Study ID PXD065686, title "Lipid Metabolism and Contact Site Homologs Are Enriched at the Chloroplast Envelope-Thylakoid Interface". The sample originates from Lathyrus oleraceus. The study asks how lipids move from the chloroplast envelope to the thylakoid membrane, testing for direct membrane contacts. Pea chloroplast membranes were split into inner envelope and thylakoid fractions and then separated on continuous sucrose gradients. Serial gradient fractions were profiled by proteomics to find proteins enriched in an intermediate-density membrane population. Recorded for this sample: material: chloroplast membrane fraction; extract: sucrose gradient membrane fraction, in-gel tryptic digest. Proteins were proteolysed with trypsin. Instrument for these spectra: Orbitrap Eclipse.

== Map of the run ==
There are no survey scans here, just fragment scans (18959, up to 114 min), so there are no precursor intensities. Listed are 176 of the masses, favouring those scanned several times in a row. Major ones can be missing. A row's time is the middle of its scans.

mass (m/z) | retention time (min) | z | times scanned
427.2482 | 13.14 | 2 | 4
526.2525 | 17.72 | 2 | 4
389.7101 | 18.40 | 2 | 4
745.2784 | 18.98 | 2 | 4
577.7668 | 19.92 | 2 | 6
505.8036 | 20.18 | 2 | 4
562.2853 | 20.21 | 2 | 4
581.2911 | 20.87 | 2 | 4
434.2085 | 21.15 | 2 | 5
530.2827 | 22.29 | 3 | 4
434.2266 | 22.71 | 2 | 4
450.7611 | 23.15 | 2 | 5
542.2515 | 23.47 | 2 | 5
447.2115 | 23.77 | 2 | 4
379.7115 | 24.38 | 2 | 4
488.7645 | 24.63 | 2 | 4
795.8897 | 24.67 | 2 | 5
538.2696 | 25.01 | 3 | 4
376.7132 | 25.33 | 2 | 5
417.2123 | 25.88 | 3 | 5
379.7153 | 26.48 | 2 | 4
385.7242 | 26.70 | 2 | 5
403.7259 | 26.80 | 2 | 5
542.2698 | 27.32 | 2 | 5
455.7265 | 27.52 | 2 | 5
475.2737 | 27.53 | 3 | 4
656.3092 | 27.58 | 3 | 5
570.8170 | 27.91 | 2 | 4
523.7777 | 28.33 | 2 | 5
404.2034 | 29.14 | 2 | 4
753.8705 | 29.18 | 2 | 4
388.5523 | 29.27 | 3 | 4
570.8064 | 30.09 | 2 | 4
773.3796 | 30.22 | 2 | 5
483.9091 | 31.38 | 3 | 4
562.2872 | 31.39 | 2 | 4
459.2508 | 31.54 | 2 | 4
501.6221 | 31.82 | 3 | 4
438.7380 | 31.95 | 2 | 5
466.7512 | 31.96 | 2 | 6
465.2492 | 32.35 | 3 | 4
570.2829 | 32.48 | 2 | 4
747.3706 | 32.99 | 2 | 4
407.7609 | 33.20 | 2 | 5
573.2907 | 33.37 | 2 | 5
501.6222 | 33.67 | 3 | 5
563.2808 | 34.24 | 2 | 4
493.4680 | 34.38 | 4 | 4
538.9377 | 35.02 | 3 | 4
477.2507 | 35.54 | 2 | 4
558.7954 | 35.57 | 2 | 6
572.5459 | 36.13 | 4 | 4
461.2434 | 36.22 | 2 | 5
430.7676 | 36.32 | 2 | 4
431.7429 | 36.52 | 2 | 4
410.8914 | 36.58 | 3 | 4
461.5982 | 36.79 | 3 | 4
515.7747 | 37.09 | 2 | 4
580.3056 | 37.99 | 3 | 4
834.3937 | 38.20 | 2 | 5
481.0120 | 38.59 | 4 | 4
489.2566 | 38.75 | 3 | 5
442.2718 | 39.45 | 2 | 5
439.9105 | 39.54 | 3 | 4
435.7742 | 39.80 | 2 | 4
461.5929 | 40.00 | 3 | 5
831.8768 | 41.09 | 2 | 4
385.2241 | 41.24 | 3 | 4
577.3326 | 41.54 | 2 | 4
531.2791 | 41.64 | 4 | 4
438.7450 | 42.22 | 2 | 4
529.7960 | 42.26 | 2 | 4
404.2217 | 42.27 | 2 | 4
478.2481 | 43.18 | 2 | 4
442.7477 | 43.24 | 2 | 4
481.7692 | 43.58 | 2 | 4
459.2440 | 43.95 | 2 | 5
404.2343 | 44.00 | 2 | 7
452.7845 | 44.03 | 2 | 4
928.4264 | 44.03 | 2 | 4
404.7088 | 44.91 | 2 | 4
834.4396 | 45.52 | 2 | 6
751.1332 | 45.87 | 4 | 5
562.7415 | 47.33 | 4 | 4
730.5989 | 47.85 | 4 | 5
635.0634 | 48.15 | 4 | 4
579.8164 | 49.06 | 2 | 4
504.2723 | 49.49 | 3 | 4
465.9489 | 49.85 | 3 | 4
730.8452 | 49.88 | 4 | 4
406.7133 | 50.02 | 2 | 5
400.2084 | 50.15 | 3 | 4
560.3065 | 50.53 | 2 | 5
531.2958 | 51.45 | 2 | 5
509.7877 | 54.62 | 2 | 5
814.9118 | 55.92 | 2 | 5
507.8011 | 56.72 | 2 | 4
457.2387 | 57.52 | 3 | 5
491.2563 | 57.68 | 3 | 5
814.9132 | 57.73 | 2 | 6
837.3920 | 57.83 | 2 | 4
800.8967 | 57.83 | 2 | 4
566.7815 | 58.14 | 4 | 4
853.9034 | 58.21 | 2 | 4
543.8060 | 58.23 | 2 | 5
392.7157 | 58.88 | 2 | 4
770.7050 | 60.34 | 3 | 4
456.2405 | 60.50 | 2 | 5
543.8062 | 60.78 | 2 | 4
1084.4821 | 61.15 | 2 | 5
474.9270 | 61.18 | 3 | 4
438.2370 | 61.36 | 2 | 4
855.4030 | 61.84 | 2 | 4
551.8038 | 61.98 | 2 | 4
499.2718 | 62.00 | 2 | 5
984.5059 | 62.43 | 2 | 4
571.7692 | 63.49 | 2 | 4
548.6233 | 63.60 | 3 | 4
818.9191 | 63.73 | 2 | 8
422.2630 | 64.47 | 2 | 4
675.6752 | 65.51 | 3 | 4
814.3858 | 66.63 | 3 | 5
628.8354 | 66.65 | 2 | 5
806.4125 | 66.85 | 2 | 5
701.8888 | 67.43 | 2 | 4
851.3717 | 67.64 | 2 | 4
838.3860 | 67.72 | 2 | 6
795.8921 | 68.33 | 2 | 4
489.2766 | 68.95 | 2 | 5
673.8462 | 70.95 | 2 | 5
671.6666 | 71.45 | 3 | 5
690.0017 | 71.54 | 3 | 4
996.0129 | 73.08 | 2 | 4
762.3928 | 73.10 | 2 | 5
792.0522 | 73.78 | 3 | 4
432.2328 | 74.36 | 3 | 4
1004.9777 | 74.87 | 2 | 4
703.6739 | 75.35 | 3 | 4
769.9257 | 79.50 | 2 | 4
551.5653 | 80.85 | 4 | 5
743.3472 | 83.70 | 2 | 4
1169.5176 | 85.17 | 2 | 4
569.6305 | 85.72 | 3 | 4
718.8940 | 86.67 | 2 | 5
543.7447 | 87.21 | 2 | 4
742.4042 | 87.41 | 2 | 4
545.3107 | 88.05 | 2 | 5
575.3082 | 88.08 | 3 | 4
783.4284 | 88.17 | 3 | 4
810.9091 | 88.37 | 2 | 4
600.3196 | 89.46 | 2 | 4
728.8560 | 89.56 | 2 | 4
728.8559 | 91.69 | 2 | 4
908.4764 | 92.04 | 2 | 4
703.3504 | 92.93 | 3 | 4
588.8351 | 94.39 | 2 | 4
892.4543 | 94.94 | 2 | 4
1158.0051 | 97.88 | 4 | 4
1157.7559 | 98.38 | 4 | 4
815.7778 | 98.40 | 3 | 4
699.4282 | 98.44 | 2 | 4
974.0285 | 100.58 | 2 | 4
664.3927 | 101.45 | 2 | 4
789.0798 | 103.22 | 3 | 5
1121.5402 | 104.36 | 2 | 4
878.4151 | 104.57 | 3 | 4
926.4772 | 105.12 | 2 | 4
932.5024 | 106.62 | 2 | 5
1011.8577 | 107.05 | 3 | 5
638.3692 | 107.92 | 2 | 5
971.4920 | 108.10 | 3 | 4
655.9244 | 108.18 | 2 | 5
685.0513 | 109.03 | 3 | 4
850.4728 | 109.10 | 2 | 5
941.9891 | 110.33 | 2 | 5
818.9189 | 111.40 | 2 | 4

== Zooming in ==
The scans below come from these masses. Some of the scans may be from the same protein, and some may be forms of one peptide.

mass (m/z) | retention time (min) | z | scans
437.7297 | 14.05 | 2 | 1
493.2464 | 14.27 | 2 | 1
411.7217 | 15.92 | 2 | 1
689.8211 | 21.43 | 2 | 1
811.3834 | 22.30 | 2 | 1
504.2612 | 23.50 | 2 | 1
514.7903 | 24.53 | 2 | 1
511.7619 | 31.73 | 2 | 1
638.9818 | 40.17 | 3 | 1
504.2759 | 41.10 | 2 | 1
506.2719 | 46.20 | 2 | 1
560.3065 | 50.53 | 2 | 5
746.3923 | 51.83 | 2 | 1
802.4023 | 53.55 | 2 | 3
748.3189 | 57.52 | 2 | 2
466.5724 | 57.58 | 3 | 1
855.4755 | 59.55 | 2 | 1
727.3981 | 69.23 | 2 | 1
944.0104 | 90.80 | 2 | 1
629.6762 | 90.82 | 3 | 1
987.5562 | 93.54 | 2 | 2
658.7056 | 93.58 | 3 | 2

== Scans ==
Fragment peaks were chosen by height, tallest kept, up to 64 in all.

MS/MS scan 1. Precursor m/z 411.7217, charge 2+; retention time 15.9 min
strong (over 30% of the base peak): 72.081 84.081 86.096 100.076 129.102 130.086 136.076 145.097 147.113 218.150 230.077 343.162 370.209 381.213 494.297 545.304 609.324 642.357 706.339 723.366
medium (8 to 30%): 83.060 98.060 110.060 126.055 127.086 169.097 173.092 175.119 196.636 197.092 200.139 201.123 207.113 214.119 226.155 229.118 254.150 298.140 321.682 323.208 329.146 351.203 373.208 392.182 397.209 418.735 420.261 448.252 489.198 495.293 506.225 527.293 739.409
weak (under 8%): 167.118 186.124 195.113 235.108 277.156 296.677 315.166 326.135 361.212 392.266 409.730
ID: VNDIYAK
Conf.: very strong, 99%
Not ruled out: none close
Protein: Uncharacterized protein (KIW84_054967, A0A9D5AJ66)
Interpreted peaks: {"72.081": "immonium V", "84.081": "immonium K-NH3", "86.096": "immonium L/I", "129.102": "y(1)-H2O", "130.086": "y(1)-NH3", "136.076": "immonium Y", "147.113": "y(1)", "186.124": "a(2)", "197.092": "b(2)-NH3", "200.139": "y(2)-H2O", "201.123": "y(2)-NH3", "207.113": "internal YA-CO", "214.119": "b(2)", "218.150": "y(2)", "229.118": "internal DI", "230.077": "internal ND", "235.108": "internal YA", "277.156": "internal IY", "329.146": "b(3)", "343.162": "internal NDI", "381.213": "y(3)", "392.182": "internal DIY", "494.297": "y(4)", "506.225": "internal NDIY", "609.324": "y(5)", "706.339": "y(6)-NH3", "723.366": "y(6)"}

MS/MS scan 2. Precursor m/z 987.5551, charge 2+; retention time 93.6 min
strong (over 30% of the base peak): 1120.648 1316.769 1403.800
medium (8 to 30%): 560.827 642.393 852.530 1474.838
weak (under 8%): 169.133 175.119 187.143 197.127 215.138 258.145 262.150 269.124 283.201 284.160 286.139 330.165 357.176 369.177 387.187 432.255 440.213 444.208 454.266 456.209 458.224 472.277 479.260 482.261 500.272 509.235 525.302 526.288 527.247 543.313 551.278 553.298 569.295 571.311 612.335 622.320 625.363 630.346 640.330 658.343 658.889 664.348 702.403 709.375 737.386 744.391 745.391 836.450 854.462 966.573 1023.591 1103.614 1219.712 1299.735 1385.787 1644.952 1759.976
ID: TIDGLASPVPGNPLPLGLSR
Conf.: very strong, 99%
Not ruled out: none close
Protein: Protein TRIGALACTOSYLDIACYLGLYCEROL 4, chloroplastic (KIW84_014172, A0A9D5BMH1)
Interpreted peaks: {"175.119": "y(1)", "187.143": "a(2)", "197.127": "b(2)-H2O", "215.138": "b(2)", "258.145": "internal GLS", "262.150": "y(2)", "269.124": "internal PGN", "284.160": "internal SPV", "286.139": "internal IDG", "330.165": "b(3)", "357.176": "internal DGLA", "369.177": "b(4)-H2O", "387.187": "b(4)", "432.255": "y(4)", "472.277": "a(5)", "479.260": "internal PGNPL", "482.261": "b(5)-H2O", "500.272": "b(5)", "543.313": "a(6)", "553.298": "b(6)-H2O", "560.827": "y(11)²⁺", "571.311": "b(6)", "625.363": "y(6)-NH3", "630.346": "a(7)", "640.330": "b(7)-H2O", "642.393": "y(6)", "658.343": "b(7)", "658.889": "y(13)²⁺", "702.403": "y(14)²⁺", "737.386": "b(8)-H2O", "836.450": "b(9)-H2O", "852.530": "y(8)", "854.462": "b(9)", "966.573": "y(9)", "1023.591": "y(10)", "1103.614": "y(11)-NH3", "1120.648": "y(11)", "1219.712": "y(12)", "1299.735": "y(13)-NH3", "1316.769": "y(13)", "1385.787": "y(14)-H2O", "1403.800": "y(14)", "1474.838": "y(15)", "1644.952": "y(17)", "1759.976": "y(18)"}

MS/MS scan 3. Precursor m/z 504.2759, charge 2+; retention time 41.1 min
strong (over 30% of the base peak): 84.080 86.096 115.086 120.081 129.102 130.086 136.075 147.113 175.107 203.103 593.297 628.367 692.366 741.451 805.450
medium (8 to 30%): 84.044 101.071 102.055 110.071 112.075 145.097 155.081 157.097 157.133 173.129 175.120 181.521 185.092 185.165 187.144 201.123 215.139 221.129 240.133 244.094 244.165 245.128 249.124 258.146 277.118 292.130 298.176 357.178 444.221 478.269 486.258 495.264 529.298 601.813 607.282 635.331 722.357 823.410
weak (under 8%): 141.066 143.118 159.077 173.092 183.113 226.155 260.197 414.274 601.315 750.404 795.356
ID: TTLVDAM[Oxidation]LK
Conf.: very strong, 99%
Not ruled out: none close
Protein: Elongation factor TypA-like svr3 (KIW84_062846, A0A9D4W8I3)
Interpreted peaks: {"84.080": "immonium K-NH3", "86.096": "immonium L/I", "129.102": "y(1)-H2O", "130.086": "y(1)-NH3", "147.113": "y(1)", "175.107": "a(2)", "185.092": "b(2)-H2O", "203.103": "b(2)", "260.197": "y(2)", "298.176": "b(3)-H2O", "414.274": "y(4)-CH4SO", "478.269": "y(4)", "529.298": "y(5)-CH4SO", "593.297": "y(5)", "601.315": "b(6)", "628.367": "y(6)-CH4SO", "692.366": "y(6)", "741.451": "y(7)-CH4SO", "805.450": "y(7)"}

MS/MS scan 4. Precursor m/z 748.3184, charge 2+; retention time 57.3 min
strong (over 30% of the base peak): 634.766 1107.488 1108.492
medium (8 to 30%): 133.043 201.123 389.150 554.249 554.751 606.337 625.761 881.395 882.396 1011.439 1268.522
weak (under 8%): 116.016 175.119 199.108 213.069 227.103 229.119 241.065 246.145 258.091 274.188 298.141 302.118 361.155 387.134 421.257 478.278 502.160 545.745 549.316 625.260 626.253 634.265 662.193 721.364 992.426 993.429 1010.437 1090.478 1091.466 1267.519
ID: DIC[Carbamidomethyl]PEC[Carbamidomethyl]DGAGFVR
Conf.: very strong, 99%
Not ruled out: none close
Protein: Uncharacterized protein (KIW84_034425, A0A9D5B563)
Interpreted peaks: {"133.043": "immonium C(cam)", "175.119": "y(1)", "199.108": "internal PE-CO", "201.123": "a(2)", "227.103": "internal PE", "229.119": "b(2)", "258.091": "internal C[Carbamidomethyl]P", "274.188": "y(2)", "361.155": "a(3)", "387.134": "internal C[Carbamidomethyl]PE", "389.150": "b(3)", "421.257": "y(3)", "478.278": "y(4)", "502.160": "internal PEC[Carbamidomethyl]D", "549.316": "y(5)", "554.249": "y(10)²⁺", "606.337": "y(6)", "625.260": "y(11)-H2O²⁺", "634.265": "y(11)²⁺", "721.364": "y(7)", "881.395": "y(8)", "992.426": "y(9)-H2O", "1010.437": "y(9)", "1107.488": "y(10)", "1267.519": "y(11)"}

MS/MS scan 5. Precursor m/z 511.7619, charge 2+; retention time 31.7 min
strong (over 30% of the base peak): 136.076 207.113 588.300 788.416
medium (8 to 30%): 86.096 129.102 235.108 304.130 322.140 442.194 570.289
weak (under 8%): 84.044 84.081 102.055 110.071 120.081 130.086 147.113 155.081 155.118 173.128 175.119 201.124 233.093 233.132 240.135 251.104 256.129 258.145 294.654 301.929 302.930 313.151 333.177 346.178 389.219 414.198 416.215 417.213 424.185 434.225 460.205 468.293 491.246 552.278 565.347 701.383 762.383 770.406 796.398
ID: AYSIPGTGEK
Conf.: very strong, 99%
Not ruled out: none close
Protein: AB hydrolase-1 domain-containing protein (KIW84_046189, A0A9D4XN65)
Interpreted peaks: {"84.044": "immonium E-H2O", "84.081": "immonium K-NH3", "86.096": "immonium L/I", "102.055": "immonium E", "129.102": "y(1)-H2O", "130.086": "y(1)-NH3", "136.076": "immonium Y", "147.113": "y(1)", "155.081": "internal PG", "173.128": "internal SI-CO", "201.124": "internal SI", "207.113": "a(2)", "233.093": "internal YS-H2O", "235.108": "b(2)", "251.104": "internal YS", "256.129": "internal PGT", "258.145": "y(2)-H2O", "294.654": "y(6)²⁺", "304.130": "b(3)-H2O", "313.151": "internal PGTG", "322.140": "b(3)", "333.177": "y(3)", "416.215": "y(4)-H2O", "417.213": "b(4)-H2O", "434.225": "y(4)", "442.194": "internal PGTGE", "491.246": "y(5)", "570.289": "y(6)-H2O", "588.300": "y(6)", "701.383": "y(7)", "770.406": "y(8)-H2O", "788.416": "y(8)"}

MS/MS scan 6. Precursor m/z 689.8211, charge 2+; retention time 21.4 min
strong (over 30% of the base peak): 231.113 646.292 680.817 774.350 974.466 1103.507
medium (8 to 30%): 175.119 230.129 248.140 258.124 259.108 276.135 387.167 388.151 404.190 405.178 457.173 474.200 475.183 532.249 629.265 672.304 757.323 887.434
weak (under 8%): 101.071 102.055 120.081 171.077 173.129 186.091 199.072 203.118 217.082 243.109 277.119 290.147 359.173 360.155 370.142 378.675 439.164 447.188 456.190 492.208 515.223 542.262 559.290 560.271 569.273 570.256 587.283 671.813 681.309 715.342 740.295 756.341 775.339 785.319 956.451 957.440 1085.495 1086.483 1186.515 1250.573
ID: QFESIQNQNDR
Conf.: very strong, 99%
Not ruled out: none close
Protein: Protein TRIGALACTOSYLDIACYLGLYCEROL 4, chloroplastic (KIW84_014172, A0A9D5BMH1)
Interpreted peaks: {"101.071": "a(1)", "102.055": "immonium E", "120.081": "immonium F", "175.119": "y(1)", "199.072": "internal ES-H2O", "217.082": "internal ES", "243.109": "internal QN", "248.140": "a(2)", "258.124": "b(2)-H2O", "259.108": "b(2)-NH3", "276.135": "b(2)", "277.119": "internal FE", "290.147": "y(2)", "378.675": "y(6)-H2O²⁺", "387.167": "b(3)-H2O", "388.151": "b(3)-NH3", "404.190": "y(3)", "405.178": "b(3)", "474.200": "b(4)-H2O", "475.183": "b(4)-NH3", "492.208": "b(4)", "515.223": "y(4)-NH3", "532.249": "y(4)", "587.283": "b(5)-H2O", "629.265": "y(5)-NH3", "646.292": "y(5)", "680.817": "p-H2O²⁺", "681.309": "p-NH3²⁺", "715.342": "b(6)-H2O", "756.341": "y(6)-H2O", "757.323": "y(6)-NH3", "774.350": "y(6)", "887.434": "y(7)", "956.451": "y(8)-H2O", "957.440": "b(8)-H2O", "974.466": "y(8)", "1085.495": "y(9)-H2O", "1086.483": "y(9)-NH3", "1103.507": "y(9)", "1186.515": "b(10)-H2O", "1250.573": "y(10)"}

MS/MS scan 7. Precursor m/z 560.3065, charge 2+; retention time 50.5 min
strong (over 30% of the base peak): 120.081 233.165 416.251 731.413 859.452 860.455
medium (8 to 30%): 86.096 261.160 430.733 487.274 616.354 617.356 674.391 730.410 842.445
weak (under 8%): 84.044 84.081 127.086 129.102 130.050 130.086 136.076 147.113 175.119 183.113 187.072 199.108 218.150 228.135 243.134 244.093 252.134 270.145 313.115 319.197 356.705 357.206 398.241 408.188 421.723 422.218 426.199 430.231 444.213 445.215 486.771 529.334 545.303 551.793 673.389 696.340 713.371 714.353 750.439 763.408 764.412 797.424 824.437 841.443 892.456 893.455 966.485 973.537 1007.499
ID: FLEGGSLPTAK
Conf.: very strong, 99%
Not ruled out: none close
Protein: ATP synthase gamma chain, chloroplastic (ATPC, P28552)
Interpreted peaks: {"84.044": "immonium E-H2O", "84.081": "immonium K-NH3", "86.096": "immonium L/I", "120.081": "immonium F", "129.102": "y(1)-H2O", "130.086": "y(1)-NH3", "147.113": "y(1)", "187.072": "internal EG", "199.108": "internal PT", "218.150": "y(2)", "233.165": "a(2)", "243.134": "internal LE", "244.093": "internal EGG", "252.134": "internal PTA-H2O", "261.160": "b(2)", "270.145": "internal PTA", "319.197": "y(3)", "356.705": "y(8)-H2O²⁺", "398.241": "y(4)-H2O", "416.251": "y(4)", "430.231": "y(9)²⁺", "486.771": "y(10)²⁺", "529.334": "y(5)", "551.793": "p-NH3²⁺", "673.389": "y(7)", "730.410": "y(8)", "841.443": "y(9)-H2O", "859.452": "y(9)"}

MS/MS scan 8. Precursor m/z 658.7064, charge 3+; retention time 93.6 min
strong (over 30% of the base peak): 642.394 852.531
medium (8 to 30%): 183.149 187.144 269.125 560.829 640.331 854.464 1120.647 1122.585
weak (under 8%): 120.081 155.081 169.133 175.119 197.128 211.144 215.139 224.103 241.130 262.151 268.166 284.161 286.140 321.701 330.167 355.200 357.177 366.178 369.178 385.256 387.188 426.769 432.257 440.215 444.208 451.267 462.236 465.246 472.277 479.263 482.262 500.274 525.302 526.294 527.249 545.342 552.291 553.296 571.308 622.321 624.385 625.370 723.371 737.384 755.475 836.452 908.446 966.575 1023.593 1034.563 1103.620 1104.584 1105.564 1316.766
Same neutral mass as scan 2, at another charge and at about the same time. Shared peaks include scan 2's y(4), y(6), y(8), y(9), y(10), y(11), y(11)²⁺ and y(13).
ID: TIDGLASPVPGNPLPLGLSR
Conf.: very strong, 99%
Not ruled out: none close
Protein: Protein TRIGALACTOSYLDIACYLGLYCEROL 4, chloroplastic (KIW84_014172, A0A9D5BMH1)
Interpreted peaks: {"155.081": "internal PG", "175.119": "y(1)", "183.149": "internal PL-CO", "187.144": "a(2)", "197.128": "b(2)-H2O", "211.144": "internal PL", "215.139": "b(2)", "262.151": "y(2)", "268.166": "internal PLG", "269.125": "internal PGN", "284.161": "internal SPV", "286.140": "internal IDG", "321.701": "y(6)²⁺", "330.167": "b(3)", "355.200": "internal ASPV", "357.177": "internal DGLA", "366.178": "internal PGNP", "369.178": "b(4)-H2O", "387.188": "b(4)", "426.769": "y(8)²⁺", "432.257": "y(4)", "465.246": "internal PVPGN", "472.277": "a(5)", "479.263": "internal PGNPL", "482.262": "b(5)-H2O", "500.274": "b(5)", "545.342": "y(5)", "553.296": "b(6)-H2O", "560.829": "y(11)²⁺", "571.308": "b(6)", "624.385": "y(6)-H2O", "625.370": "y(6)-NH3", "640.331": "b(7)-H2O", "642.394": "y(6)", "737.384": "b(8)-H2O", "755.475": "y(7)", "836.452": "b(9)-H2O", "852.531": "y(8)", "854.464": "b(9)", "966.575": "y(9)", "1023.593": "y(10)", "1103.620": "y(11)-NH3", "1105.564": "b(12)-NH3", "1120.647": "y(11)", "1122.585": "b(12)", "1316.766": "y(13)"}

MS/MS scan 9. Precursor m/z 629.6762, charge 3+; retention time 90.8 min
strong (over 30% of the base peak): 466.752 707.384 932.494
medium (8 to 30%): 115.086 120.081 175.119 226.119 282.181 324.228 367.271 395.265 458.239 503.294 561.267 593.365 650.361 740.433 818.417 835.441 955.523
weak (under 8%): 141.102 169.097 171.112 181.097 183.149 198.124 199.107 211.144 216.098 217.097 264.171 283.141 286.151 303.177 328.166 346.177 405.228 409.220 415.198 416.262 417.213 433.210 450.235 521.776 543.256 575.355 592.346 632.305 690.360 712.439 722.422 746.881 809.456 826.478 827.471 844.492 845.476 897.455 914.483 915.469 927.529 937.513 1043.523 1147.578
ID: APLLPTFSQPQGFSLQR
Conf.: very strong, 99%
Not ruled out: none close
Protein: Protein TRIGALACTOSYLDIACYLGLYCEROL 4, chloroplastic (KIW84_014172, A0A9D5BMH1)
Interpreted peaks: {"120.081": "immonium F", "141.102": "a(2)", "169.097": "b(2)", "171.112": "internal PT-CO", "175.119": "y(1)", "181.097": "internal PT-H2O", "183.149": "internal PL-CO", "198.124": "internal QP-CO", "199.107": "internal PT", "211.144": "internal PL", "216.098": "internal SQ", "226.119": "internal QP", "264.171": "b(3)-H2O", "282.181": "b(3)", "283.141": "internal PQG", "286.151": "y(2)-NH3", "303.177": "y(2)", "324.228": "internal PLL", "328.166": "internal PTF-H2O", "346.177": "internal PTF", "367.271": "a(4)", "395.265": "b(4)", "409.220": "y(7)-H2O²⁺", "416.262": "y(3)", "433.210": "internal PTFS", "458.239": "y(8)-NH3²⁺", "466.752": "y(8)²⁺", "503.294": "y(4)", "521.776": "y(9)-H2O²⁺", "561.267": "internal PTFSQ", "575.355": "b(6)-H2O", "593.365": "b(6)", "650.361": "y(5)", "690.360": "y(6)-NH3", "707.384": "y(6)", "712.439": "a(7)", "722.422": "b(7)-H2O", "740.433": "b(7)", "746.881": "y(13)²⁺", "809.456": "b(8)-H2O", "818.417": "y(7)-NH3", "827.471": "b(8)", "835.441": "y(7)", "914.483": "y(8)-H2O", "915.469": "y(8)-NH3", "927.529": "a(9)", "932.494": "y(8)", "937.513": "b(9)-H2O", "955.523": "b(9)", "1043.523": "y(9)-NH3", "1147.578": "y(10)"}

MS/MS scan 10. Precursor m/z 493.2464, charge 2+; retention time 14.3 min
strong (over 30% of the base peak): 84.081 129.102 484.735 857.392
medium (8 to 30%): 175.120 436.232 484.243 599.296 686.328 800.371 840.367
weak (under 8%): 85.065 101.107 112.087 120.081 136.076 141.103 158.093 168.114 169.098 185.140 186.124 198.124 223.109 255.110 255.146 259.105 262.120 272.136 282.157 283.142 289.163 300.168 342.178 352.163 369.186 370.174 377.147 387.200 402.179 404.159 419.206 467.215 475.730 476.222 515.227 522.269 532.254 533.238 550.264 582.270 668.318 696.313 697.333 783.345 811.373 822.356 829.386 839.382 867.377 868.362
ID: KGNSYFNR
Conf.: very strong, 99%
Not ruled out: none close
Protein: ATP synthase gamma chain, chloroplastic (ATPC, P28552)
Interpreted peaks: {"84.081": "immonium K-NH3", "101.107": "a(1)", "112.087": "immonium R-NH3", "120.081": "immonium F", "136.076": "immonium Y", "158.093": "y(1)-NH3", "168.114": "b(2)-H2O", "169.098": "b(2)-NH3", "175.120": "y(1)", "186.124": "b(2)", "259.105": "internal GNS", "262.120": "internal FN", "272.136": "y(2)-NH3", "282.157": "b(3)-H2O", "283.142": "b(3)-NH3", "289.163": "y(2)", "300.168": "b(3)", "369.186": "b(4)-H2O", "370.174": "b(4)-NH3", "387.200": "b(4)", "419.206": "y(3)-NH3", "436.232": "y(3)", "484.243": "p-H2O²⁺", "484.735": "p-NH3²⁺", "522.269": "a(5)", "532.254": "b(5)-H2O", "533.238": "b(5)-NH3", "550.264": "b(5)", "582.270": "y(4)-NH3", "599.296": "y(4)", "668.318": "y(5)-H2O", "686.328": "y(5)", "697.333": "b(6)", "783.345": "y(6)-NH3", "800.371": "y(6)", "811.373": "b(7)", "839.382": "y(7)-H2O", "840.367": "y(7)-NH3", "857.392": "y(7)"}

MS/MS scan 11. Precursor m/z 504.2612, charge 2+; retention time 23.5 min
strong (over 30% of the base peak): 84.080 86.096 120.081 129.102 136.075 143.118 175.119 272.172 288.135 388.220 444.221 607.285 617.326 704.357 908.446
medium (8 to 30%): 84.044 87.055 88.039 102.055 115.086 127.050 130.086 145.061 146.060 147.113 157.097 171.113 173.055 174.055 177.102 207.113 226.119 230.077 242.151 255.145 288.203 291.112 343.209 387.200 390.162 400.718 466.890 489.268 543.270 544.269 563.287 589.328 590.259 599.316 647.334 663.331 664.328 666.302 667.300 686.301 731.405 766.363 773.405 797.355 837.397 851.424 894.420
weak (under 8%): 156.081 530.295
ID: VGFGSATPGSK
Conf.: very strong, 99%
Not ruled out: none close
Protein: Fasciclin-like arabinogalactan protein 10 (KIW84_033783, A0A9D4XWT6)
Interpreted peaks: {"84.080": "immonium K-NH3", "120.081": "immonium F", "129.102": "a(2)", "130.086": "y(1)-NH3", "147.113": "y(1)", "157.097": "b(2)", "388.220": "y(4)", "489.268": "y(5)", "647.334": "y(7)", "704.357": "y(8)", "851.424": "y(9)", "908.446": "y(10)"}

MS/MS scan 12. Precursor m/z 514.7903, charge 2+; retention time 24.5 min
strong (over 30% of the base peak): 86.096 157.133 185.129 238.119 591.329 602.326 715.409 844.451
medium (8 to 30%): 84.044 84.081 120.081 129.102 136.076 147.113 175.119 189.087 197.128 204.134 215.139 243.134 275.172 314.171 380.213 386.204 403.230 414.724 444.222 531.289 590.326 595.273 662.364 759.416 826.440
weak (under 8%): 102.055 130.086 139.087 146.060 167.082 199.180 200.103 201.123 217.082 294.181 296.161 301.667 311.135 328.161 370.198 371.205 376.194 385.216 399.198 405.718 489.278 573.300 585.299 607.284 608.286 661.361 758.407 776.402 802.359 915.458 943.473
ID: ALEIAQQAGK
Conf.: very strong, 99%
Not ruled out: none close
Protein: Glutamate--glyoxylate aminotransferase 1 (KIW84_023070, A0A9D5BBN9)
Interpreted peaks: {"84.044": "immonium E-H2O", "84.081": "immonium K-NH3", "86.096": "immonium L/I", "102.055": "immonium E", "129.102": "y(1)-H2O", "130.086": "y(1)-NH3", "147.113": "y(1)", "157.133": "a(2)", "185.129": "b(2)", "200.103": "internal AQ", "204.134": "y(2)", "215.139": "internal LE-CO", "243.134": "internal LE", "275.172": "y(3)", "296.161": "b(3)-H2O", "301.667": "y(6)²⁺", "314.171": "b(3)", "328.161": "internal AQQ", "386.204": "y(4)-NH3", "399.198": "internal AQQA", "403.230": "y(4)", "531.289": "y(5)", "585.299": "y(6)-NH3", "602.326": "y(6)", "715.409": "y(7)", "826.440": "y(8)-H2O", "844.451": "y(8)"}

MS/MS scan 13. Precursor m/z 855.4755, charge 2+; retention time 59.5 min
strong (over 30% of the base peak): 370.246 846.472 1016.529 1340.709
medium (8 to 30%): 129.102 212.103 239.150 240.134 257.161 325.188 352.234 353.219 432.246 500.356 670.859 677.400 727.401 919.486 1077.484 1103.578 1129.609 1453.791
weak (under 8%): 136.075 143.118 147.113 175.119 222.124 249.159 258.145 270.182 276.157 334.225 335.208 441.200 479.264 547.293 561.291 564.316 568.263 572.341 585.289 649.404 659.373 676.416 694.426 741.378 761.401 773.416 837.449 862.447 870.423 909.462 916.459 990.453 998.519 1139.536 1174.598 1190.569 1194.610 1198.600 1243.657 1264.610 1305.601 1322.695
ID: QKLPNLPGTSIEGVEK
Conf.: very strong, 99%
Not ruled out: none close
Protein: transketolase (KIW84_066448, A0A9D4WI64)
Interpreted peaks: {"129.102": "y(1)-H2O", "147.113": "y(1)", "212.103": "internal PN", "239.150": "b(2)-H2O", "240.134": "b(2)-NH3", "257.161": "b(2)", "258.145": "y(2)-H2O", "276.157": "y(2)", "325.188": "internal LPN", "352.234": "b(3)-H2O", "353.219": "b(3)-NH3", "370.246": "b(3)", "432.246": "y(4)", "479.264": "internal PNLPG", "561.291": "y(5)", "564.316": "b(5)-NH3", "585.289": "internal PGTSIE", "670.859": "y(13)²⁺", "676.416": "b(6)-H2O", "677.400": "b(6)-NH3", "694.426": "b(6)", "727.401": "y(14)²⁺", "761.401": "y(7)", "773.416": "b(15)-H2O²⁺", "846.472": "p-H2O²⁺", "862.447": "y(8)", "998.519": "y(10)-H2O", "1016.529": "y(10)", "1129.609": "y(11)", "1243.657": "y(12)", "1322.695": "y(13)-H2O", "1340.709": "y(13)", "1453.791": "y(14)"}
Likely also present: GLAYDISDDQQDITR (2+), giving y(1) 175.119, y(8) 990.453, y(9) 1077.484, y(10) 1190.569, y(11) 1305.601

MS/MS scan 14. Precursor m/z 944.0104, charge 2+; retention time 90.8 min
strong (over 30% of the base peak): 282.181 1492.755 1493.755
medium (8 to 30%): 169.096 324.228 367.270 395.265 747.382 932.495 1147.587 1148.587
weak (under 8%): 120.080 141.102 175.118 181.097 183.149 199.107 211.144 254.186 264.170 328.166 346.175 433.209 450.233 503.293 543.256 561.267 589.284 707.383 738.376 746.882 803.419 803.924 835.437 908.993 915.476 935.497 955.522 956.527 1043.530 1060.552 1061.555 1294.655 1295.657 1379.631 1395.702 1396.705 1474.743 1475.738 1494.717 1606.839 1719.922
The same neutral mass as scan 9, in a different charge state and at about the same time. The peaks in common include that scan's b(9), y(1), y(4), y(6), y(7), y(8), y(10) and y(13)²⁺.
ID: APLLPTFSQPQGFSLQR
Conf.: very strong, 99%
Not ruled out: none close
Protein: Protein TRIGALACTOSYLDIACYLGLYCEROL 4, chloroplastic (KIW84_014172, A0A9D5BMH1)
Interpreted peaks: {"120.080": "immonium F", "141.102": "a(2)", "169.096": "b(2)", "175.118": "y(1)", "181.097": "internal PT-H2O", "183.149": "internal PL-CO", "199.107": "internal PT", "211.144": "internal PL", "254.186": "a(3)", "264.170": "b(3)-H2O", "282.181": "b(3)", "324.228": "internal PLL", "328.166": "internal PTF-H2O", "346.175": "internal PTF", "367.270": "a(4)", "395.265": "b(4)", "433.209": "internal PTFS", "503.293": "y(4)", "561.267": "internal PTFSQ", "707.383": "y(6)", "746.882": "y(13)²⁺", "803.419": "y(14)²⁺", "835.437": "y(7)", "915.476": "y(8)-NH3", "932.495": "y(8)", "935.497": "p-NH3²⁺", "955.522": "b(9)", "956.527": "b(9) 13C", "1043.530": "y(9)-NH3", "1060.552": "y(9)", "1061.555": "y(9) 13C", "1147.587": "y(10)", "1148.587": "y(10) 13C", "1294.655": "y(11)", "1395.702": "y(12)", "1474.743": "y(13)-H2O", "1475.738": "y(13)-NH3", "1492.755": "y(13)"}

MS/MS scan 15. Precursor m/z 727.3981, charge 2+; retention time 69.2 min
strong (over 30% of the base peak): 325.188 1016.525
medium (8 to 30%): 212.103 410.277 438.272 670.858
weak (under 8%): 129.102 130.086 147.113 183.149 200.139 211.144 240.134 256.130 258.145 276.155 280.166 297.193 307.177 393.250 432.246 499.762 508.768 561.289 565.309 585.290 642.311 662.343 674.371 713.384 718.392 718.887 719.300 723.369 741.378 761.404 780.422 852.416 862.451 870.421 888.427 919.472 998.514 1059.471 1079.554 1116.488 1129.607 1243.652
Against scan 13, the neutral mass is about 256.15 Da lighter. Recurring here: scan 13's y(4), y(5), y(7), y(8), y(10), y(11), y(12) and y(13)²⁺. Shifted by that mass: scan 13's b(6) to 438.272 (b(4) here).
ID: LPNLPGTSIEGVEK
Conf.: very strong, 99%
Not ruled out: none close
Protein: transketolase (KIW84_066448, A0A9D4WI64)
Interpreted peaks: {"129.102": "y(1)-H2O", "130.086": "y(1)-NH3", "147.113": "y(1)", "183.149": "a(2)", "211.144": "b(2)", "212.103": "internal PN", "256.130": "internal PGT", "258.145": "y(2)-H2O", "276.155": "y(2)", "297.193": "a(3)", "307.177": "b(3)-H2O", "325.188": "b(3)", "410.277": "a(4)", "432.246": "y(4)", "438.272": "b(4)", "499.762": "y(10)-H2O²⁺", "508.768": "y(10)²⁺", "561.289": "y(5)", "565.309": "y(11)²⁺", "585.290": "internal PGTSIE", "662.343": "y(13)-NH3²⁺", "670.858": "y(13)²⁺", "674.371": "y(6)", "718.392": "p-H2O²⁺", "718.887": "p-NH3²⁺", "761.404": "y(7)", "780.422": "b(8)", "862.451": "y(8)", "919.472": "y(9)", "998.514": "y(10)-H2O", "1016.525": "y(10)", "1129.607": "y(11)", "1243.652": "y(12)"}

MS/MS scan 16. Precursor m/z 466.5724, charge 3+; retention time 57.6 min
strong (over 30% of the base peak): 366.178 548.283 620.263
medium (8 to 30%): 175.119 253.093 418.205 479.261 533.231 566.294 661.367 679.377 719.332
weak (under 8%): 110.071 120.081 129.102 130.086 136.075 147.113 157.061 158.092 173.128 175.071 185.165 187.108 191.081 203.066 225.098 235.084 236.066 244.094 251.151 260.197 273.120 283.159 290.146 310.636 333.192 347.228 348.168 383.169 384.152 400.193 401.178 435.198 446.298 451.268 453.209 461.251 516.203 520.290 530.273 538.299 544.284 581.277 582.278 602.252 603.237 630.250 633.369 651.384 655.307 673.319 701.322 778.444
ID: DHLLSLVSDQDR
Conf.: very strong, 99%
Not ruled out: none close
Protein: Plastid-lipid-associated protein 11 (KIW84_034906, A0A9D4Y424)
Interpreted peaks: {"110.071": "immonium H", "158.092": "y(1)-NH3", "175.071": "internal SD-CO", "175.119": "y(1)", "187.108": "internal VS", "203.066": "internal SD", "225.098": "a(2)", "235.084": "b(2)-H2O", "244.094": "internal DQ", "251.151": "internal HL", "253.093": "b(2)", "273.120": "y(2)-NH3", "290.146": "y(2)", "310.636": "y(5)²⁺", "348.168": "b(3)-H2O", "366.178": "b(3)", "400.193": "y(3)-H2O", "401.178": "y(3)-NH3", "418.205": "y(3)", "451.268": "a(4)", "461.251": "b(4)-H2O", "479.261": "b(4)", "516.203": "y(4)-NH3", "533.231": "y(4)", "538.299": "a(5)", "548.283": "b(5)-H2O", "566.294": "b(5)", "602.252": "y(5)-H2O", "603.237": "y(5)-NH3", "620.263": "y(5)", "651.384": "a(6)", "661.367": "b(6)-H2O", "679.377": "b(6)", "701.322": "y(6)-H2O", "719.332": "y(6)", "778.444": "b(7)"}

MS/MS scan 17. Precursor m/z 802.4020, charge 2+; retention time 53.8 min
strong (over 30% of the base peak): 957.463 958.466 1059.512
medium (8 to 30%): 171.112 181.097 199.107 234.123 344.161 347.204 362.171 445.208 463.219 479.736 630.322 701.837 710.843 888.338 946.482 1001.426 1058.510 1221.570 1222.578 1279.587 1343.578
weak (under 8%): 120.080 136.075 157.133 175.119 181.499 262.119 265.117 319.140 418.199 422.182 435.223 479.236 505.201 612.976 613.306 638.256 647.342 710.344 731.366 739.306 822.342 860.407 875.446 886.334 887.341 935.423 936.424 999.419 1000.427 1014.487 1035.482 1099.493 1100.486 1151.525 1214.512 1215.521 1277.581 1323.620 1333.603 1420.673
ID: ALPTYTPETPADATR
Conf.: very strong, 99%
Not ruled out: none close
Protein: transketolase (KIW84_066448, A0A9D4WI64)
Interpreted peaks: {"136.075": "immonium Y", "157.133": "a(2)", "175.119": "y(1)", "344.161": "internal PTY-H2O", "347.204": "y(3)", "362.171": "internal PTY", "445.208": "y(4)-NH3", "463.219": "internal PTYT", "479.236": "y(9)²⁺", "630.322": "y(6)", "647.342": "b(6)", "701.837": "y(13)-NH3²⁺", "710.344": "y(13)²⁺", "731.366": "y(7)", "860.407": "y(8)", "957.463": "y(9)", "1058.510": "y(10)", "1221.570": "y(11)"}
Likely also present: NFGADVIM[Oxidation]TSESC[Carbamidomethyl]R (2+), giving b(2) 262.119, b(3) 319.140, y(3) 422.182, b(5) 505.201, y(5) 638.256, y(6) 739.306, y(7) 886.334, y(8) 999.419

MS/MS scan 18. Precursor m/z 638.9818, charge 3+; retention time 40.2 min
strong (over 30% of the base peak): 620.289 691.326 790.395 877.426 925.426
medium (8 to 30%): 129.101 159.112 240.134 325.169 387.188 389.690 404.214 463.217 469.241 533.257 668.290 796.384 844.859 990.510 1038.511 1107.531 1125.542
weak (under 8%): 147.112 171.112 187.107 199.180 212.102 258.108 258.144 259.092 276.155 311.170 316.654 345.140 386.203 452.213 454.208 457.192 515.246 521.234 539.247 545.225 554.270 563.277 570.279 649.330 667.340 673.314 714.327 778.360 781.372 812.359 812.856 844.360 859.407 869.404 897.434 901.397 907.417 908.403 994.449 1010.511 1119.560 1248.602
ID: KEPNPTEEISVASEQEK
Conf.: very strong, 99%
Not ruled out: none close
Protein: Sec-independent protein translocase protein TATA, chloroplastic (TATA, Q9XH46)
Interpreted peaks: {"129.101": "y(1)-H2O", "147.112": "y(1)", "159.112": "internal SV-CO", "171.112": "internal VA", "187.107": "internal SV", "212.102": "internal PN", "240.134": "b(2)-H2O", "258.108": "internal EQ", "258.144": "b(2)", "259.092": "internal EE", "276.155": "y(2)", "325.169": "b(6)-H2O²⁺", "345.140": "internal SEQ", "386.203": "y(3)-H2O", "387.188": "y(3)-NH3", "389.690": "b(7)-H2O²⁺", "404.214": "y(3)", "452.213": "b(4)-NH3", "454.208": "b(8)-H2O²⁺", "457.192": "internal PTEE", "463.217": "b(8)²⁺", "469.241": "b(4)", "515.246": "y(4)-H2O", "533.257": "y(4)", "539.247": "internal PNPTE", "554.270": "b(10)-H2O²⁺", "563.277": "b(10)²⁺", "570.279": "internal PTEEI", "620.289": "y(5)", "649.330": "b(6)-H2O", "667.340": "b(6)", "668.290": "internal PNPTEE", "673.314": "y(6)-H2O", "691.326": "y(6)", "790.395": "y(7)", "796.384": "b(7)", "877.426": "y(8)", "897.434": "a(8)", "907.417": "b(8)-H2O", "908.403": "b(8)-NH3", "925.426": "b(8)", "990.510": "y(9)", "1010.511": "a(9)", "1038.511": "b(9)", "1107.531": "b(10)-H2O", "1119.560": "y(10)", "1125.542": "b(10)", "1248.602": "y(11)"}

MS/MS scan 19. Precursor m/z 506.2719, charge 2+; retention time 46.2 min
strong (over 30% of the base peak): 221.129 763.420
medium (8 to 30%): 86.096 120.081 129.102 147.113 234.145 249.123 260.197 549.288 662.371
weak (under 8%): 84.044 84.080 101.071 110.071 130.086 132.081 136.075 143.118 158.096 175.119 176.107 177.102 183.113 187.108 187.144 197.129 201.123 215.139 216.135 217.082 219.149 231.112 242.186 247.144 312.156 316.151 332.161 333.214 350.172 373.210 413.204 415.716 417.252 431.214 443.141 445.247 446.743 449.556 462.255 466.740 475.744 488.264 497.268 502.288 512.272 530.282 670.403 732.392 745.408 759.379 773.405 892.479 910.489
ID: TFTLSEVSK
Conf.: very strong, 99%
Not ruled out: none close
Protein: Cytochrome b5 heme-binding domain-containing protein (KIW84_076507, A0A9D4VWP6)
Interpreted peaks: {"84.044": "immonium E-H2O", "84.080": "immonium K-NH3", "86.096": "immonium L/I", "120.081": "immonium F", "129.102": "y(1)-H2O", "130.086": "y(1)-NH3", "147.113": "y(1)", "183.113": "internal LS-H2O", "187.108": "internal VS", "187.144": "internal TL-CO", "197.129": "internal TL-H2O", "201.123": "internal LS", "215.139": "internal TL", "216.135": "y(2)-H2O", "217.082": "internal SE", "221.129": "a(2)", "231.112": "b(2)-H2O", "234.145": "y(2)", "249.123": "b(2)", "316.151": "internal SEV", "332.161": "b(3)-H2O", "333.214": "y(3)", "350.172": "b(3)", "373.210": "y(7)-H2O²⁺", "431.214": "internal TLSE", "445.247": "b(4)-H2O", "446.743": "y(8)-H2O²⁺", "462.255": "y(4)", "497.268": "p-H2O²⁺", "549.288": "y(5)", "662.371": "y(6)", "745.408": "y(7)-H2O", "763.420": "y(7)", "892.479": "y(8)-H2O", "910.489": "y(8)"}

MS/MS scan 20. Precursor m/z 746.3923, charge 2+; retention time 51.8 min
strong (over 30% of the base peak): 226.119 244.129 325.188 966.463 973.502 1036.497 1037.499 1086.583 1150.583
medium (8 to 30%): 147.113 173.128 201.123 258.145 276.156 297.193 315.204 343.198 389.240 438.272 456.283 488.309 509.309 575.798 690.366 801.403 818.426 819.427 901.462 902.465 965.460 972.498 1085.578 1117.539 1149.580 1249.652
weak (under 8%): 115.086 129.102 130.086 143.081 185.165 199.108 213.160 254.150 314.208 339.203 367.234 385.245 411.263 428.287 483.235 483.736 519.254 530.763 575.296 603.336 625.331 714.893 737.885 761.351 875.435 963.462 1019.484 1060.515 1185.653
ID: AATVLAM[Oxidation]QSDVLEK
Conf.: very strong, 99%
Not ruled out: none close
Protein: Transmembrane protein (KIW84_071498, A0A9D4ZTS6)
Interpreted peaks: {"115.086": "a(2)", "129.102": "y(1)-H2O", "130.086": "y(1)-NH3", "143.081": "b(2)", "147.113": "y(1)", "173.128": "internal TV-CO", "185.165": "internal VL-CO", "201.123": "internal TV", "213.160": "internal VL", "226.119": "b(3)-H2O", "244.129": "b(3)", "258.145": "y(2)-H2O", "276.156": "y(2)", "314.208": "internal TVL", "315.204": "a(4)", "325.188": "b(4)-H2O", "343.198": "b(4)", "385.245": "internal ATVL", "389.240": "y(3)", "428.287": "a(5)", "438.272": "b(5)-H2O", "456.283": "b(5)", "483.235": "y(8)²⁺", "488.309": "y(4)", "509.309": "b(6)-H2O", "575.296": "y(10)²⁺", "603.336": "y(5)", "690.366": "y(6)", "801.403": "y(7)-NH3", "818.426": "y(7)", "901.462": "y(8)-CH4SO", "965.460": "y(8)", "972.498": "y(9)-CH4SO", "1036.497": "y(9)", "1085.578": "y(10)-CH4SO", "1149.580": "y(10)"}

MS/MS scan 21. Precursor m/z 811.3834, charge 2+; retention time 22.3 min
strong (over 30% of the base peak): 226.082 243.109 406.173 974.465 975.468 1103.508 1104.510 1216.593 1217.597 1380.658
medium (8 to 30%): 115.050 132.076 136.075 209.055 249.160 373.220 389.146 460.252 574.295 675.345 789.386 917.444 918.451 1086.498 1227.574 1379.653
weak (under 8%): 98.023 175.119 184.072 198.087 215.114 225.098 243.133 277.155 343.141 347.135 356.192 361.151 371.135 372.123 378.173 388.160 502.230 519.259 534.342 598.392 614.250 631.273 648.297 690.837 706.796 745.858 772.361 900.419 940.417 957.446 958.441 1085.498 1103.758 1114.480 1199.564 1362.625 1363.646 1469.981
ID: NQYLEGQNTNSPTR
Conf.: very strong, 99%
Not ruled out: none close
Protein: Protein kinase domain-containing protein (KIW84_060781, A0A9D4W3U7)
Interpreted peaks: {"136.075": "immonium Y", "175.119": "y(1)", "215.114": "a(2)", "225.098": "b(2)-H2O", "226.082": "b(2)-NH3", "243.109": "b(2)", "243.133": "internal LE", "249.160": "internal YL-CO", "277.155": "internal YL", "356.192": "y(3)-NH3", "373.220": "y(3)", "378.173": "a(3)", "388.160": "b(3)-H2O", "389.146": "b(3)-NH3", "406.173": "b(3)", "460.252": "y(4)", "502.230": "b(4)-NH3", "519.259": "b(4)", "574.295": "y(5)", "631.273": "b(5)-NH3", "648.297": "b(5)", "675.345": "y(6)", "772.361": "y(7)-NH3", "789.386": "y(7)", "900.419": "y(8)-NH3", "917.444": "y(8)", "957.446": "y(9)-NH3", "958.441": "y(9)-NH3 13C", "974.465": "y(9)", "1085.498": "y(10)-H2O", "1103.508": "y(10)", "1199.564": "y(11)-NH3", "1216.593": "y(11)", "1362.625": "y(12)-NH3", "1379.653": "y(12)"}

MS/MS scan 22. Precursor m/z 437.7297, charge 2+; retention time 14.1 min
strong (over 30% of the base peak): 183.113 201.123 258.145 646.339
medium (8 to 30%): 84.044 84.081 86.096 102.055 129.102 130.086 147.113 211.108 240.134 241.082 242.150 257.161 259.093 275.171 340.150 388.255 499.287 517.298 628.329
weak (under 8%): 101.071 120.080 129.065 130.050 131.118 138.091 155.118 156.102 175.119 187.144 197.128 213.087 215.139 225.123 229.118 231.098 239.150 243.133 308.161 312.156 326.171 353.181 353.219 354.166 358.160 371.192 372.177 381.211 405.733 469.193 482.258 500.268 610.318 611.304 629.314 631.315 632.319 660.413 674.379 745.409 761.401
ID: EVEEIQK
Conf.: very strong, 99%
Not ruled out: none close
Protein: Transmembrane protein (KIW84_071498, A0A9D4ZTS6)
Interpreted peaks: {"84.044": "immonium E-H2O", "84.081": "immonium K-NH3", "86.096": "immonium L/I", "101.071": "immonium Q", "102.055": "a(1)", "129.102": "y(1)-H2O", "130.086": "y(1)-NH3", "147.113": "y(1)", "201.123": "a(2)", "211.108": "b(2)-H2O", "215.139": "internal EI-CO", "225.123": "internal EI-H2O", "229.118": "b(2)", "231.098": "internal EE-CO", "241.082": "internal EE-H2O", "242.150": "internal IQ", "243.133": "internal EI", "257.161": "y(2)-H2O", "258.145": "y(2)-NH3", "259.093": "internal EE", "275.171": "y(2)", "340.150": "b(3)-H2O", "353.181": "internal EIQ-H2O", "354.166": "internal EEI-H2O", "358.160": "b(3)", "371.192": "internal EIQ", "372.177": "internal EEI", "388.255": "y(3)", "469.193": "b(4)-H2O", "499.287": "y(4)-H2O", "500.268": "y(4)-NH3", "517.298": "y(4)", "628.329": "y(5)-H2O", "629.314": "y(5)-NH3", "646.339": "y(5)", "745.409": "y(6)"}

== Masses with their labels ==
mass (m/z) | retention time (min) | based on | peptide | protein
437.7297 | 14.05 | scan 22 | EVEEIQK | Transmembrane protein (A0A9D4ZTS6)
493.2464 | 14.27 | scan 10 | KGNSYFNR | ATPC
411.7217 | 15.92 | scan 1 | VNDIYAK | Uncharacterized protein (A0A9D5AJ66)
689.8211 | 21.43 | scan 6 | QFESIQNQNDR | Protein TRIGALACTOSYLDIACYLGLYCEROL 4, chloroplastic (A0A9D5BMH1)
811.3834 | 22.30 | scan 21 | NQYLEGQNTNSPTR | Protein kinase domain-containing protein (A0A9D4W3U7)
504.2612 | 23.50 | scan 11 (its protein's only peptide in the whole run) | VGFGSATPGSK | Fasciclin-like arabinogalactan protein 10 (A0A9D4XWT6) (rests on one peptide)
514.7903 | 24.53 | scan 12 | ALEIAQQAGK | Glutamate--glyoxylate aminotransferase 1 (A0A9D5BBN9)
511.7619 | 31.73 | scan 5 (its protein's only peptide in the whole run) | AYSIPGTGEK | AB hydrolase-1 domain-containing protein (A0A9D4XN65) (rests on one peptide)
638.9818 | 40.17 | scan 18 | KEPNPTEEISVASEQEK | TATA
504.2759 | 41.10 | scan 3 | TTLVDAM[Oxidation]LK | Elongation factor TypA-like svr3 (A0A9D4W8I3)
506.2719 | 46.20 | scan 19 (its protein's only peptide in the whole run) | TFTLSEVSK | Cytochrome b5 heme-binding domain-containing protein (A0A9D4VWP6) (rests on one peptide)
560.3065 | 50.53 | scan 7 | FLEGGSLPTAK | ATPC
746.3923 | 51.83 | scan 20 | AATVLAM[Oxidation]QSDVLEK | Transmembrane protein (A0A9D4ZTS6)
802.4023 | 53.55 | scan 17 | ALPTYTPETPADATR | transketolase (A0A9D4WI64)
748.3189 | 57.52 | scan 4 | DIC[Carbamidomethyl]PEC[Carbamidomethyl]DGAGFVR | Uncharacterized protein (A0A9D5B563)
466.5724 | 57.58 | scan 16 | DHLLSLVSDQDR | Plastid-lipid-associated protein 11 (A0A9D4Y424)
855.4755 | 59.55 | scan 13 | QKLPNLPGTSIEGVEK | transketolase (A0A9D4WI64)
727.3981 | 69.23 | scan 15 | LPNLPGTSIEGVEK | transketolase (A0A9D4WI64)
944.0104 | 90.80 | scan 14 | APLLPTFSQPQGFSLQR | Protein TRIGALACTOSYLDIACYLGLYCEROL 4, chloroplastic (A0A9D5BMH1)
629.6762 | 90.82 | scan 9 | APLLPTFSQPQGFSLQR | Protein TRIGALACTOSYLDIACYLGLYCEROL 4, chloroplastic (A0A9D5BMH1)
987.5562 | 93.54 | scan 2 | TIDGLASPVPGNPLPLGLSR | Protein TRIGALACTOSYLDIACYLGLYCEROL 4, chloroplastic (A0A9D5BMH1)
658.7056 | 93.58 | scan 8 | TIDGLASPVPGNPLPLGLSR | Protein TRIGALACTOSYLDIACYLGLYCEROL 4, chloroplastic (A0A9D5BMH1)

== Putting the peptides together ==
- Scans 2, 6, 8, 9 and 14: 3 peptides of Protein TRIGALACTOSYLDIACYLGLYCEROL 4, chloroplastic (KIW84_014172, A0A9D5BMH1). These scans cover residues 23-42, 61-77 and 332-342 of its 572 residues.
- Scans 7 and 10: 2 peptides of ATP synthase gamma chain, chloroplastic (ATPC, P28552). These scans cover residues 173-180 and 189-199 of its 376 residues.
- Scans 13, 15 and 17: 3 peptides of transketolase (KIW84_066448, A0A9D4WI64). These scans cover residues 415-429 and 594-609 of its 739 residues.
- Scans 20 and 22: 2 peptides of Transmembrane protein (KIW84_071498, A0A9D4ZTS6). These scans cover residues 201-221 of its 262 residues.